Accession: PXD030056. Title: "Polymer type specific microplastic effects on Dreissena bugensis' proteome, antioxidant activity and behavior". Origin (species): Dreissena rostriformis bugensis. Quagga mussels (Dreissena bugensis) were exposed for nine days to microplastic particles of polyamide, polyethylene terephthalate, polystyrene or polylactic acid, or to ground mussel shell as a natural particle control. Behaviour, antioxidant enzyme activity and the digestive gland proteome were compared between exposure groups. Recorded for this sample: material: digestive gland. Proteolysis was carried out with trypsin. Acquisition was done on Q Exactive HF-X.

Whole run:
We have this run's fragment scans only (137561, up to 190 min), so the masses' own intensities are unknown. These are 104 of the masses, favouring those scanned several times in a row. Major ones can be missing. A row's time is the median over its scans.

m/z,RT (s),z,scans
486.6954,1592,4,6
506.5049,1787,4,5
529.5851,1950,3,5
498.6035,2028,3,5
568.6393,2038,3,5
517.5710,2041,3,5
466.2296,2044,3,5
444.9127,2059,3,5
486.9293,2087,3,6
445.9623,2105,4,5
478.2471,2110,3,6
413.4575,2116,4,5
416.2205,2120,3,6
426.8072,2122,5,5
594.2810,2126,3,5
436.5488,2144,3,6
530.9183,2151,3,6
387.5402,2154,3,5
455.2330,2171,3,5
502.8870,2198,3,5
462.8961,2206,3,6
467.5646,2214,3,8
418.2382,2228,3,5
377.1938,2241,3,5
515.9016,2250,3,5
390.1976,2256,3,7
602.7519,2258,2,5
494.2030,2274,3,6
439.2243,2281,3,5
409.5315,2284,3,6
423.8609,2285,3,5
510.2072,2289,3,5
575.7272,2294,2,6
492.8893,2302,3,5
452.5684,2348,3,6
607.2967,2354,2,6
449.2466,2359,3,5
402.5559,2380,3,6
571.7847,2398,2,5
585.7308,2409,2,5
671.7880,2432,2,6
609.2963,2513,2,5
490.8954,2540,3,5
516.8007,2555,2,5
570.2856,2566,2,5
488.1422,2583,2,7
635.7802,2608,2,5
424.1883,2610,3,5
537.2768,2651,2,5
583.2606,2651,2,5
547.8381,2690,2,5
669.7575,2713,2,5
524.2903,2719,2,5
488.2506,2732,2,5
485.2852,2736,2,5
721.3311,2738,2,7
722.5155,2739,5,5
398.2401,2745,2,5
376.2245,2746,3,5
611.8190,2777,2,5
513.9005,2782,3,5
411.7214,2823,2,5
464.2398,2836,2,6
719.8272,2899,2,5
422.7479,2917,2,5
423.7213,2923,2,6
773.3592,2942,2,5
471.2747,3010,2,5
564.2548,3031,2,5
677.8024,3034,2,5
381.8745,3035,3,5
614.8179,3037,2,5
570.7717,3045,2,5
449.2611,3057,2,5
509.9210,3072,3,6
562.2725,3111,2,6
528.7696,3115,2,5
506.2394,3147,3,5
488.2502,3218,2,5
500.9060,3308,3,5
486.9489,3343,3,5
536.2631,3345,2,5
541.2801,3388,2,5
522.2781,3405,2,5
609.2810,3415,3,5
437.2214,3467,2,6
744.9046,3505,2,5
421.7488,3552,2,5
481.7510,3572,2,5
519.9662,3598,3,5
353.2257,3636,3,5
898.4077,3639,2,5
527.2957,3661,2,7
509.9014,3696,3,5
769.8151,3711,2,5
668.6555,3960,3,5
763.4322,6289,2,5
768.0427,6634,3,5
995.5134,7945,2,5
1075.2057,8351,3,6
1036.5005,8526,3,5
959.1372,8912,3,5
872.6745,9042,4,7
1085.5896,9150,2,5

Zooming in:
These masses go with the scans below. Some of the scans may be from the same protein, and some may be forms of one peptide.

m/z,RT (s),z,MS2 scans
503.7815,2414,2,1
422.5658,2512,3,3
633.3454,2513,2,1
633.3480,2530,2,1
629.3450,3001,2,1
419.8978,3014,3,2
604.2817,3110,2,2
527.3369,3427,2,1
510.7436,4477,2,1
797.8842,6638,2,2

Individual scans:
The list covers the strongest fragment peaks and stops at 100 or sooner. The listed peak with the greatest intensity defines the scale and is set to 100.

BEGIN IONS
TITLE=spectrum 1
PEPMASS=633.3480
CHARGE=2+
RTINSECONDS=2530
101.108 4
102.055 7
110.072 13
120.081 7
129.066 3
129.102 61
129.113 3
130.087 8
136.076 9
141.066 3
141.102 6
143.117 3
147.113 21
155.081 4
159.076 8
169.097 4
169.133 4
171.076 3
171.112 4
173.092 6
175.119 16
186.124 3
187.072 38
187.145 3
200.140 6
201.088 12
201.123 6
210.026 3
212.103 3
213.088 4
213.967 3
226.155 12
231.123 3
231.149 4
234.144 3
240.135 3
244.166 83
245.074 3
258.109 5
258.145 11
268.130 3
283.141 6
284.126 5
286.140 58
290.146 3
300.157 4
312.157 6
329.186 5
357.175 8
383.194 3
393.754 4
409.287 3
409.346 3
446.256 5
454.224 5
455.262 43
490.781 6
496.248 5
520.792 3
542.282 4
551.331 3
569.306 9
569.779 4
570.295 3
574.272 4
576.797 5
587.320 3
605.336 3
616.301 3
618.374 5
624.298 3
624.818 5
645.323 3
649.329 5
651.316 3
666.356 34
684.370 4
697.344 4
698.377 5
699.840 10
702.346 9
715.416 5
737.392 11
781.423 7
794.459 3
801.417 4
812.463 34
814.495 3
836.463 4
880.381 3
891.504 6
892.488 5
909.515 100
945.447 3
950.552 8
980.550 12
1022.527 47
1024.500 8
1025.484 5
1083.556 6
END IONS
Fragment assignments: 101.108 -> imm K, 102.055 -> imm E, 129.102 -> y1-H2O, 129.113 -> imm R, 130.087 -> y1-NH3, 141.102 -> internal AP-CO, 143.117 -> internal VA-CO, 147.113 -> y1, 159.076 -> a2, 169.097 -> internal AP, 171.112 -> internal VA, 187.072 -> b2, 201.123 -> internal TV, 213.088 -> internal DP, 226.155 -> y2-H2O, 244.166 -> y2, 258.145 -> a3, 268.130 -> b3-H2O, 286.140 -> b3, 300.157 -> internal EVA, 357.175 -> b4, 446.256 -> y8-H2O(2+), 455.262 -> y8(2+), 490.781 -> y9(2+), 551.331 -> internal PPTVR, 569.306 -> internal PTVRD, 666.356 -> internal PPTVRD, 698.377 -> y6-NH3, 715.416 -> y6, 794.459 -> y7-H2O, 812.463 -> y7, 891.504 -> y8-H2O, 892.488 -> y8-NH3, 909.515 -> y8, 980.550 -> y9, 1022.527 -> b10
Best candidate: GEVAPPTVRDPK (confidence 99%)

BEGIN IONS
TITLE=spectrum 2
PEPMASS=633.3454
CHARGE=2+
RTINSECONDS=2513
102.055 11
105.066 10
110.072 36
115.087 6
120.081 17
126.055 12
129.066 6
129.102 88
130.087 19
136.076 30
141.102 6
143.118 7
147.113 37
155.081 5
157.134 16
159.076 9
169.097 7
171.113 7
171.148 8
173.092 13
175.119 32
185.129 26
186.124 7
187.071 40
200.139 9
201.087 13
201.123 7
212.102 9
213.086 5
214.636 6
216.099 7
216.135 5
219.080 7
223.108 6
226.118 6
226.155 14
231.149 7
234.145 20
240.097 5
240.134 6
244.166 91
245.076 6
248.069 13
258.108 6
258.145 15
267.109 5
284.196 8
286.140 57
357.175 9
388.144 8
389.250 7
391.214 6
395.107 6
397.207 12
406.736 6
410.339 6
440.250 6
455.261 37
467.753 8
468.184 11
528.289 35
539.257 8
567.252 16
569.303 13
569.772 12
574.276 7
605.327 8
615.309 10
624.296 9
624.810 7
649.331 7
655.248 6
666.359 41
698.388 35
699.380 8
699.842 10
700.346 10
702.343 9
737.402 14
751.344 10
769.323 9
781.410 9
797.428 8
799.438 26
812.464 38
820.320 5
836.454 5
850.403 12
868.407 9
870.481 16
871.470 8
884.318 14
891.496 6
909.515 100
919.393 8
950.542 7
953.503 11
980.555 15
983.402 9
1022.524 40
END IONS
The same precursor as scan 1 and at about the same time. Shared peaks include that scan's b4, b10, y1, y2, y7, y8, y8(2+) and y9.
Fragment assignments: 102.055 -> imm E, 129.102 -> y1-H2O, 130.087 -> y1-NH3, 147.113 -> y1, 159.076 -> a2, 187.071 -> b2, 226.155 -> y2-H2O, 244.166 -> y2, 258.145 -> a3, 286.140 -> b3, 357.175 -> b4, 397.207 -> internal EVAP, 406.736 -> y7(2+), 455.261 -> y8(2+), 569.303 -> internal PTVRD, 666.359 -> internal PPTVRD, 698.388 -> y6-NH3, 812.464 -> y7, 909.515 -> y8, 980.555 -> y9, 1022.524 -> b10
Best candidate: GEVAPPTVRDPK (confidence 99%)

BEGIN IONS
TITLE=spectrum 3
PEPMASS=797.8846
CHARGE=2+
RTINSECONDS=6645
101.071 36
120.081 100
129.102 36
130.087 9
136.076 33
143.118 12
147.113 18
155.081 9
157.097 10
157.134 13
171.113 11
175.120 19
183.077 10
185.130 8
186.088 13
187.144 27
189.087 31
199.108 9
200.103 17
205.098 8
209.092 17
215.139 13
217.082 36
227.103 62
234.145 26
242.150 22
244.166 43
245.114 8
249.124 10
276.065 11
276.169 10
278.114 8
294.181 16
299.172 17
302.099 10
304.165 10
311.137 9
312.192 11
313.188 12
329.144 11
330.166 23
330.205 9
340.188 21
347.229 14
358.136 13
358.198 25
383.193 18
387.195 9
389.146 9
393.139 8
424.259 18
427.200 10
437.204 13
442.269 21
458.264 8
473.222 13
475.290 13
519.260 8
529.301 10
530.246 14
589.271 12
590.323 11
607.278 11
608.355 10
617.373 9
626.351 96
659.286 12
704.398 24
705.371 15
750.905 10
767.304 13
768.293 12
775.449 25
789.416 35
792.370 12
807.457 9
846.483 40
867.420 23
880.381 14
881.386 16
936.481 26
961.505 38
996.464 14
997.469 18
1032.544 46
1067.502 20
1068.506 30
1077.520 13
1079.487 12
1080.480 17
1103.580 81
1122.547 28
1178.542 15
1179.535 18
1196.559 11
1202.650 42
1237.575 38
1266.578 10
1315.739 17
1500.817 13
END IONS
Fragment assignments: 120.081 -> imm F, 129.102 -> y1-H2O, 130.087 -> y1-NH3, 136.076 -> imm Y, 147.113 -> y1, 227.103 -> b2-H2O, 244.166 -> y2, 245.114 -> b2, 302.099 -> internal DGE, 330.166 -> internal TID, 330.205 -> a3, 340.188 -> b3-H2O, 358.198 -> b3, 383.193 -> internal PSPT, 424.259 -> y4-H2O, 442.269 -> y4, 473.222 -> b4, 529.301 -> y5, 530.246 -> b5, 626.351 -> y6, 659.286 -> b6, 789.416 -> y7, 936.481 -> y8, 1122.547 -> y10, 1237.575 -> y11
Best candidate: (ac)-TTIDGEFYPSPTPK (confidence 99%)

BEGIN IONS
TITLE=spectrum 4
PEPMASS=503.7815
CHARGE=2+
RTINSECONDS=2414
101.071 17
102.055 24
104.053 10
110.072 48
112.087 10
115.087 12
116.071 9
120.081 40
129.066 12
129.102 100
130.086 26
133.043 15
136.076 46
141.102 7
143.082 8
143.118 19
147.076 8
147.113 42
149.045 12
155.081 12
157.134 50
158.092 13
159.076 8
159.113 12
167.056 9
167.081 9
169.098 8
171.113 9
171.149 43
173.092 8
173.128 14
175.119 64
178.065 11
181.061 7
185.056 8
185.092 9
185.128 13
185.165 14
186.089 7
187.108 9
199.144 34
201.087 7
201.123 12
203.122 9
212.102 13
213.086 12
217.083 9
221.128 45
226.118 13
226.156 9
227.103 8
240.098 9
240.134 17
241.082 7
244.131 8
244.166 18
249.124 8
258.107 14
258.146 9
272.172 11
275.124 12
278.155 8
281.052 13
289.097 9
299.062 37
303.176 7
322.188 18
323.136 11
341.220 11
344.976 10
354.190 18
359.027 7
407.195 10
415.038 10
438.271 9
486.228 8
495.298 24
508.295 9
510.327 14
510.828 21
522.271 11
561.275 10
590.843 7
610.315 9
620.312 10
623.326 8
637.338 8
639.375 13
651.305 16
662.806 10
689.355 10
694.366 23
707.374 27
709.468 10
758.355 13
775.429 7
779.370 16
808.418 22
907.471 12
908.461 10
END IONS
Fragment assignments: 129.102 -> y1-H2O, 130.086 -> y1-NH3, 147.113 -> y1, 171.149 -> a2, 199.144 -> b2, 226.156 -> y2-H2O, 244.166 -> y2, 341.220 -> y3, 354.190 -> y7(2+), 438.271 -> y4, 495.298 -> y5, 610.315 -> y6, 689.355 -> y7-H2O, 707.374 -> y7, 808.418 -> y8
Best candidate: VVTPDGPPPK (confidence 99%)

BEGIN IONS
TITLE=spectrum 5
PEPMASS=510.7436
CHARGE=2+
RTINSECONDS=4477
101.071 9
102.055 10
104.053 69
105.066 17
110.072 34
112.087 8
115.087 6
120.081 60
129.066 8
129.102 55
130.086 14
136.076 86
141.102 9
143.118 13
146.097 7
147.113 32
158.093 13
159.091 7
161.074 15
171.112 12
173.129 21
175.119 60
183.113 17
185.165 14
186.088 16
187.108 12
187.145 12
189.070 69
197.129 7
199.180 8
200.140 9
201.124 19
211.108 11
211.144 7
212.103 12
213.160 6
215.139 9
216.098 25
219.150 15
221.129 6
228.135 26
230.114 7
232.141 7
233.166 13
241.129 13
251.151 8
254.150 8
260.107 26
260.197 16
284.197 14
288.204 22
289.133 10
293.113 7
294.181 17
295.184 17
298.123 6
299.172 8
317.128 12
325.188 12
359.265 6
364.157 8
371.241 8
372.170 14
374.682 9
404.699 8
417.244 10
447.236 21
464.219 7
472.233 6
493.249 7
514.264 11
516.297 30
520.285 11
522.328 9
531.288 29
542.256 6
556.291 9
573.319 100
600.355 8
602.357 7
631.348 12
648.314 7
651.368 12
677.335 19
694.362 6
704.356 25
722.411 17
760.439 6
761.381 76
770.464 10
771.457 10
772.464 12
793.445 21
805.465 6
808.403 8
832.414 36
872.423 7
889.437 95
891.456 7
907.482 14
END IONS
Fragment assignments: 104.053 -> imm M, 112.087 -> imm R-NH3, 158.093 -> y1-NH3, 161.074 -> a2, 175.119 -> y1, 186.088 -> internal GAG, 189.070 -> b2, 260.107 -> b3, 289.133 -> y2-NH3, 317.128 -> b4, 516.297 -> y4, 556.291 -> y5-NH3, 573.319 -> y5, 704.356 -> y6, 761.381 -> y7, 832.414 -> y8, 889.437 -> y9
Best candidate: MGAGMGPLMR (confidence 99%)

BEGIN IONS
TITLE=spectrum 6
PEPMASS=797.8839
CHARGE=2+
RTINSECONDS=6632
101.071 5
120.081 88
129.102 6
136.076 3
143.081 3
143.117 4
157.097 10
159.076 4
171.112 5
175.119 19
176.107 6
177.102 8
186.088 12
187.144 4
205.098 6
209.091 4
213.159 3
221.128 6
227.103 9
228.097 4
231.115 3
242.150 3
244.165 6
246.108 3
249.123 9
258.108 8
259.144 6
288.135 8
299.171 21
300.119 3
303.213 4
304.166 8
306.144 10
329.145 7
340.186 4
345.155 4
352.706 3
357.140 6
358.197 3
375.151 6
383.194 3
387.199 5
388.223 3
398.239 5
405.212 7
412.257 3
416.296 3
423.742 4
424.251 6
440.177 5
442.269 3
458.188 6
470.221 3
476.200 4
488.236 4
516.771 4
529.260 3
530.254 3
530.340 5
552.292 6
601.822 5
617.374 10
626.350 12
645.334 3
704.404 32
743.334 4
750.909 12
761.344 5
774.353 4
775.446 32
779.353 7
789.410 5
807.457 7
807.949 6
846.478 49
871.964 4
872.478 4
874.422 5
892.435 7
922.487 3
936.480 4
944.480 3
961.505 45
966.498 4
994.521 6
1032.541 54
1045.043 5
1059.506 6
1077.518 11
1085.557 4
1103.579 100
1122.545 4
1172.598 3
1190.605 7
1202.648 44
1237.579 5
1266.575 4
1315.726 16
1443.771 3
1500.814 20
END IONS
Same precursor as scan 3 and at about the same time. Recurring here: that scan's b3, y2, y4, y6, y7, y8, y10 and y11.
Fragment assignments: 120.081 -> imm F, 129.102 -> y1-H2O, 136.076 -> imm Y, 227.103 -> b2-H2O, 244.165 -> y2, 340.186 -> b3-H2O, 358.197 -> b3, 424.251 -> y4-H2O, 442.269 -> y4, 626.350 -> y6, 789.410 -> y7, 936.480 -> y8, 1122.545 -> y10, 1237.579 -> y11
Best candidate: (ac)-TTIDGEFYPSPTPK (confidence 99%)

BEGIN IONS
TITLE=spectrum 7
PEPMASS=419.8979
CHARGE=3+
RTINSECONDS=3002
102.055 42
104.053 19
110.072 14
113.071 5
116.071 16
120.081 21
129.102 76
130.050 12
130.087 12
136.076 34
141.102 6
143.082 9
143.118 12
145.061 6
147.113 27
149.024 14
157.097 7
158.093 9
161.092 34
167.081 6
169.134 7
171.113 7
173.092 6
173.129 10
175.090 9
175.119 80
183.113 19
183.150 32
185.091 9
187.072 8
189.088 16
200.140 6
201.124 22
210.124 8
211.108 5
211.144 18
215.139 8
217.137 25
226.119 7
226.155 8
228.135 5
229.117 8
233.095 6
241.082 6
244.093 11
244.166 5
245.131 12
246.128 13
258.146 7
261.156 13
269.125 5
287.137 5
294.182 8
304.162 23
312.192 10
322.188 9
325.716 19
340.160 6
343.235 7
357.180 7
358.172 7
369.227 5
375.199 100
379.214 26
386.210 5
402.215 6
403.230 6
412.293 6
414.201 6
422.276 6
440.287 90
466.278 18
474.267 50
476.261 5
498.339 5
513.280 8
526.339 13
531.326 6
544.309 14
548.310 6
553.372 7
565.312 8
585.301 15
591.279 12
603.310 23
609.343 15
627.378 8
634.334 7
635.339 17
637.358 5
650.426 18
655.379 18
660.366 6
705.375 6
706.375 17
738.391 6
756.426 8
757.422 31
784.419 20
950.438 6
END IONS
Fragment assignments: 102.055 -> imm E, 141.102 -> b3-H2O(2+), 158.093 -> y1-NH3, 175.119 -> y1, 226.155 -> b5-H2O(2+), 228.135 -> internal GLG, 244.093 -> internal GGE, 287.137 -> y2-NH3, 304.162 -> y2, 357.180 -> internal LGGE, 358.172 -> y3-NH3, 375.199 -> y3, 412.293 -> b4, 474.267 -> y4, 498.339 -> a6, 526.339 -> b6, 585.301 -> y5-H2O, 603.310 -> y5, 655.379 -> b7, 756.426 -> a8, 784.419 -> b8
Best candidate: KLGLGGEEVAER (confidence 99%)

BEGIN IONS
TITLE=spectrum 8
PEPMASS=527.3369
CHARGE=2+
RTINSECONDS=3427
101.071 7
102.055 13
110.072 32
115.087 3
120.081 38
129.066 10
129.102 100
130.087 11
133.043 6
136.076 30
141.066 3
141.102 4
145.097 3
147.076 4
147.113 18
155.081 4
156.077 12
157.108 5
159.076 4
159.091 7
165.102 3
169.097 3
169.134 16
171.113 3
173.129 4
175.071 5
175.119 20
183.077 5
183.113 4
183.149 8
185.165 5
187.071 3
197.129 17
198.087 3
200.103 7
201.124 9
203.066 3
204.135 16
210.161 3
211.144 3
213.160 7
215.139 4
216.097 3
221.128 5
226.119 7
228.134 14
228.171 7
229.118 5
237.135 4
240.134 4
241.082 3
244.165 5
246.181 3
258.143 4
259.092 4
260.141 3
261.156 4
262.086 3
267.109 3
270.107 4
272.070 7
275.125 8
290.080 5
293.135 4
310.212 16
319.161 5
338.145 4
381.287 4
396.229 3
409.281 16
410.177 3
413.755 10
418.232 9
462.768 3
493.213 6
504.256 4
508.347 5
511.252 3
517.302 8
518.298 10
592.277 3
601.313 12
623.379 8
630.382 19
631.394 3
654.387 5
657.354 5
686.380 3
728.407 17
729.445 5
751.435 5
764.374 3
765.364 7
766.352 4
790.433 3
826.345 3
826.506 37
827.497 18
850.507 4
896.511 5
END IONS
Fragment assignments: 129.102 -> y1-H2O, 130.087 -> y1-NH3, 147.113 -> y1, 204.135 -> y2, 210.161 -> b2-H2O, 211.144 -> b2-NH3, 228.171 -> b2, 310.212 -> b6-NH3(2+), 319.161 -> y3, 413.755 -> y8(2+), 418.232 -> y4, 517.302 -> y5, 630.382 -> y6, 729.445 -> y7, 826.506 -> y8
Best candidate: KVPVLVVDGK (confidence 99%)

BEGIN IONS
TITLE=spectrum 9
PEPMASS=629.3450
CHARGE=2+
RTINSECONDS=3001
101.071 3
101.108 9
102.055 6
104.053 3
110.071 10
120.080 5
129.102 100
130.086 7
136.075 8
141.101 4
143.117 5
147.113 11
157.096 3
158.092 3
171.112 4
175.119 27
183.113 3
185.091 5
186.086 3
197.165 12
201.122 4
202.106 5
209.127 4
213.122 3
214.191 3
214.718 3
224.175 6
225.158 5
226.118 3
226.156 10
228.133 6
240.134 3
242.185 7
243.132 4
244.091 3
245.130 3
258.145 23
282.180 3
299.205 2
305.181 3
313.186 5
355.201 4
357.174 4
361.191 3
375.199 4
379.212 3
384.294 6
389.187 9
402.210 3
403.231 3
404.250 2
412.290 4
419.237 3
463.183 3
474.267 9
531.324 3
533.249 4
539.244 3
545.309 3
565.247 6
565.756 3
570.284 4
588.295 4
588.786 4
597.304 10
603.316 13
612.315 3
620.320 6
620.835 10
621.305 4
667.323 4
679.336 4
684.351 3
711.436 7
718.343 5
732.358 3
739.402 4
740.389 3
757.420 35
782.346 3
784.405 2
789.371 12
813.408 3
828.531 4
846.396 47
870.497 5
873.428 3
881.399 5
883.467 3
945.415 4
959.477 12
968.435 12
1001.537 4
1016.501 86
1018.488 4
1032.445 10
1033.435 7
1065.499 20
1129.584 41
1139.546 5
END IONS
Same neutral mass as scan 7, in a different charge state and at about the same time. Recurring here: that scan's b4, y1, y3, y4 and y5.
Fragment assignments: 101.108 -> a1, 102.055 -> imm E, 158.092 -> y1-NH3, 175.119 -> y1, 214.191 -> a2, 224.175 -> b2-H2O, 225.158 -> b2-NH3, 228.133 -> internal GLG, 242.185 -> b2, 244.091 -> internal GGE, 282.180 -> b3-NH3, 299.205 -> b3, 357.174 -> internal LGGE, 375.199 -> y3, 384.294 -> a4, 412.290 -> b4, 474.267 -> y4, 603.316 -> y5, 620.835 -> precursor-NH3(2+), 732.358 -> y6, 789.371 -> y7, 846.396 -> y8, 959.477 -> y9, 1016.501 -> y10, 1129.584 -> y11
Best candidate: KLGLGGEEVAER (confidence 99%)
Likely interfering peptide: SGLMIPEKAQGK [z=2] - 147.113 -> y1, 258.145 -> b3, 389.187 -> b4, 403.231 -> y4, 531.324 -> y5, 757.420 -> y7

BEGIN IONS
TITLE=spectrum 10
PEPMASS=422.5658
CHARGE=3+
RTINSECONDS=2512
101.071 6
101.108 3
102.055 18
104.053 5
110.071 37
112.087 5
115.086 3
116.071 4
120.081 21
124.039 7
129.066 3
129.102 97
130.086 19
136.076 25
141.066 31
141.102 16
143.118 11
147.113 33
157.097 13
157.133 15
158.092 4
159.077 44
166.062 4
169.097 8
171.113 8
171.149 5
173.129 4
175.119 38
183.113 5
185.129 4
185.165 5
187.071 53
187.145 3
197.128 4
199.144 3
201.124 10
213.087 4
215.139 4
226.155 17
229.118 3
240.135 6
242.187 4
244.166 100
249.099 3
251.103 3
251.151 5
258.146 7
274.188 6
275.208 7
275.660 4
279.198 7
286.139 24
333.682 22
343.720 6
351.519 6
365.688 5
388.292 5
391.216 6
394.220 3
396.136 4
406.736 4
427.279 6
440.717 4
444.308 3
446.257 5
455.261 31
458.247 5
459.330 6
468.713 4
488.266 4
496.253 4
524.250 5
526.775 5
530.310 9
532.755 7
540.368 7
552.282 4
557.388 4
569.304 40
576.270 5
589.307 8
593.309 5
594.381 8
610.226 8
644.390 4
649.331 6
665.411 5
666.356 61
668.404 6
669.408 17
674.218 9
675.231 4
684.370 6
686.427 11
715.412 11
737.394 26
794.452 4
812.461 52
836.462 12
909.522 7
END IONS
Same neutral mass as scan 2, at another charge and at about the same time. Shared peaks include that scan's b2, b3, y1, y2, y7, y7(2+), y8 and y8(2+).
Fragment assignments: 101.108 -> imm K, 102.055 -> imm E, 112.087 -> imm R-NH3, 129.102 -> y1-H2O, 130.086 -> y1-NH3, 147.113 -> y1, 159.077 -> a2, 187.071 -> b2, 226.155 -> y2-H2O, 244.166 -> y2, 286.139 -> b3, 406.736 -> y7(2+), 446.257 -> y8-H2O(2+), 455.261 -> y8(2+), 569.304 -> internal PTVRD, 666.356 -> internal PPTVRD, 715.412 -> y6, 794.452 -> y7-H2O, 812.461 -> y7, 909.522 -> y8
Best candidate: GEVAPPTVRDPK (confidence 99%)

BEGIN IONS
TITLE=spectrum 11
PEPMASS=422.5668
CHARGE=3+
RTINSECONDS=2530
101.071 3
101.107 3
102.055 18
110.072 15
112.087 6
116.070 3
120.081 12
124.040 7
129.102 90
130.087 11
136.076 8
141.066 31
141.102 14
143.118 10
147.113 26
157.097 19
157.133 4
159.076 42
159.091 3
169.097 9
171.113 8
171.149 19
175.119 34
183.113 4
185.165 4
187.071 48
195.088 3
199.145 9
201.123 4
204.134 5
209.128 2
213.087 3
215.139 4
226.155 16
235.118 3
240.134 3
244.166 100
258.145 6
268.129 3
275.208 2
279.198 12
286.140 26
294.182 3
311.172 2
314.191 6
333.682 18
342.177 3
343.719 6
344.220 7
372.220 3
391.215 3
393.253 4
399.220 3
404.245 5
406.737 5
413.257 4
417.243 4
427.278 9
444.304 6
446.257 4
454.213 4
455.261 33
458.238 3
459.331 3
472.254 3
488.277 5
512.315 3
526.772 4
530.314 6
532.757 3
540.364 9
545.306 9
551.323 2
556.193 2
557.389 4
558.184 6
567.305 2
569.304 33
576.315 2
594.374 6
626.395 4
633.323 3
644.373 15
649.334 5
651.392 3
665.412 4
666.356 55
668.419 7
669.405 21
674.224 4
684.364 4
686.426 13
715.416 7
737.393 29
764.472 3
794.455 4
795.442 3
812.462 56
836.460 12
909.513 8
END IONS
Same neutral mass as scan 2, in a different charge state and at about the same time. Recurring here: that scan's b2, b3, y1, y2, y7, y7(2+), y8 and y8(2+).
Fragment assignments: 101.107 -> imm K, 102.055 -> imm E, 112.087 -> imm R-NH3, 129.102 -> y1-H2O, 130.087 -> y1-NH3, 147.113 -> y1, 159.076 -> a2, 187.071 -> b2, 226.155 -> y2-H2O, 244.166 -> y2, 258.145 -> a3, 268.129 -> b3-H2O, 286.140 -> b3, 406.737 -> y7(2+), 446.257 -> y8-H2O(2+), 455.261 -> y8(2+), 472.254 -> internal TVRD, 569.304 -> internal PTVRD, 666.356 -> internal PPTVRD, 715.416 -> y6, 794.455 -> y7-H2O, 795.442 -> y7-NH3, 812.462 -> y7, 909.513 -> y8
Best candidate: GEVAPPTVRDPK (confidence 99%)

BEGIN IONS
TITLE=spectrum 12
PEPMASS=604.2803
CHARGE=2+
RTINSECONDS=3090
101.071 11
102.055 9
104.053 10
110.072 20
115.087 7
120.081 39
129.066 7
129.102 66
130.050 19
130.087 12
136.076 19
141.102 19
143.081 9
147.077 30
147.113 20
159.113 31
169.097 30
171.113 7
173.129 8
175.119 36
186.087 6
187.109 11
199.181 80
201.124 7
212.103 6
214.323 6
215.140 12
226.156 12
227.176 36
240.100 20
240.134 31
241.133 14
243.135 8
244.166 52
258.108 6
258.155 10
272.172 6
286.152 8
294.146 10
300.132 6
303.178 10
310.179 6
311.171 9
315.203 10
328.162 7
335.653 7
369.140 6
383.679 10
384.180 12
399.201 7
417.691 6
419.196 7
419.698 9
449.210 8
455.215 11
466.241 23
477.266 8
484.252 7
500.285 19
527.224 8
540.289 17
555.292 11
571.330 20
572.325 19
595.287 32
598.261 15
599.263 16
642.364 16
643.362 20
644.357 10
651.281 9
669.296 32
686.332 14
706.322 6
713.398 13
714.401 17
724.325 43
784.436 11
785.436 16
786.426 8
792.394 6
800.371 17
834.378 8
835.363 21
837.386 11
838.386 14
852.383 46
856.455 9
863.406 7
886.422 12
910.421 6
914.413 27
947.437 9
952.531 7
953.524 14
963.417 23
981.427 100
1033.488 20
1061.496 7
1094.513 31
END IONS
Fragment assignments: 101.071 -> imm Q, 102.055 -> imm E, 104.053 -> imm M, 120.081 -> imm F, 129.066 -> y1-H2O, 130.050 -> y1-NH3, 147.077 -> y1, 241.133 -> b2-NH3, 258.155 -> b2, 294.146 -> y2, 466.241 -> b4-H2O, 484.252 -> b4, 555.292 -> b5, 669.296 -> b6-NH3, 686.332 -> b6, 800.371 -> b7, 886.422 -> a8, 914.413 -> b8, 1033.488 -> a9, 1061.496 -> b9
Best candidate: TRPEAMNNFQ (confidence 99%)

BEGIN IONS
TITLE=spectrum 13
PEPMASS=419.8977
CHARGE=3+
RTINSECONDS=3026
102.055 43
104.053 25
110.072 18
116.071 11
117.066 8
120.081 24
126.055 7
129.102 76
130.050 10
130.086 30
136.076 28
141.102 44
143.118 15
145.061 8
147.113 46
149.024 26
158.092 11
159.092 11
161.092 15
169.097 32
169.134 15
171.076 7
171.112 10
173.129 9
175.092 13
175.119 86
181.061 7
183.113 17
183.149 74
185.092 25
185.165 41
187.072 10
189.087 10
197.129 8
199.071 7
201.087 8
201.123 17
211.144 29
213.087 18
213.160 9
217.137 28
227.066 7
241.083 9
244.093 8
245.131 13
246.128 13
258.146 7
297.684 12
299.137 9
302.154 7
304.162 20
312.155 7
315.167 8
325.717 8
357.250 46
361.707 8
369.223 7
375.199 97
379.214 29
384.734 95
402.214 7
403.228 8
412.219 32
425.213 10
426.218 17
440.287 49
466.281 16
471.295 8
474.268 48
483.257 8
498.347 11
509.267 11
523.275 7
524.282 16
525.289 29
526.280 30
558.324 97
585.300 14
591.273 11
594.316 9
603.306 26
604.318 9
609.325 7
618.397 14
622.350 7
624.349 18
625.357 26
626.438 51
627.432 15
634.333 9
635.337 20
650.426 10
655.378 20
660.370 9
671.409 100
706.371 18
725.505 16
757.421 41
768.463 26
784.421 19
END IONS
The same precursor as scan 7 and at about the same time. The peaks in common include scan 7's b7, b8, y1, y2, y3, y4 and y5.
Fragment assignments: 102.055 -> imm E, 141.102 -> b3-H2O(2+), 158.092 -> y1-NH3, 175.119 -> y1, 304.162 -> y2, 375.199 -> y3, 474.268 -> y4, 585.300 -> y5-H2O, 603.306 -> y5, 655.378 -> b7, 784.421 -> b8
Best candidate: KLGLGGEEVAER (confidence 90%)

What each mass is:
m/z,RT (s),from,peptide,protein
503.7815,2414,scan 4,VVTPDGPPPK,Uncharacterized protein (A0A9D4G087)
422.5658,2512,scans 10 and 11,GEVAPPTVRDPK,Uncharacterized protein (A0A9D4G087)
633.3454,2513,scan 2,GEVAPPTVRDPK,Uncharacterized protein (A0A9D4G087)
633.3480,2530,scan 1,GEVAPPTVRDPK,Uncharacterized protein (A0A9D4G087)
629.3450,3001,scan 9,KLGLGGEEVAER,Uncharacterized protein (A0A9D4G087)
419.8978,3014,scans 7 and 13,KLGLGGEEVAER,Uncharacterized protein (A0A9D4G087)
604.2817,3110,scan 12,TRPEAMNNFQ,Uncharacterized protein (A0A9D4G087)
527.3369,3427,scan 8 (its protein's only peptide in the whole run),KVPVLVVDGK,Prostaglandin E synthase 2 (A0A9D4QZS6) (rests on one peptide)
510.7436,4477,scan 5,MGAGMGPLMR,Uncharacterized protein (A0A9D4G087)
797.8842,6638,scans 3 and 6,(ac)-TTIDGEFYPSPTPK,Uncharacterized protein (A0A9D4G087)

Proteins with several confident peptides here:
- Scans 1, 2, 3, 4, 5, 6, 7, 9, 10, 11, 12 and 13: 6 peptides of Uncharacterized protein (DPMN_133483, A0A9D4G087, Dreissena polymorpha). These scans cover residues 2-15, 154-175, 177-186, 241-252 and 272-281 of its 315 residues.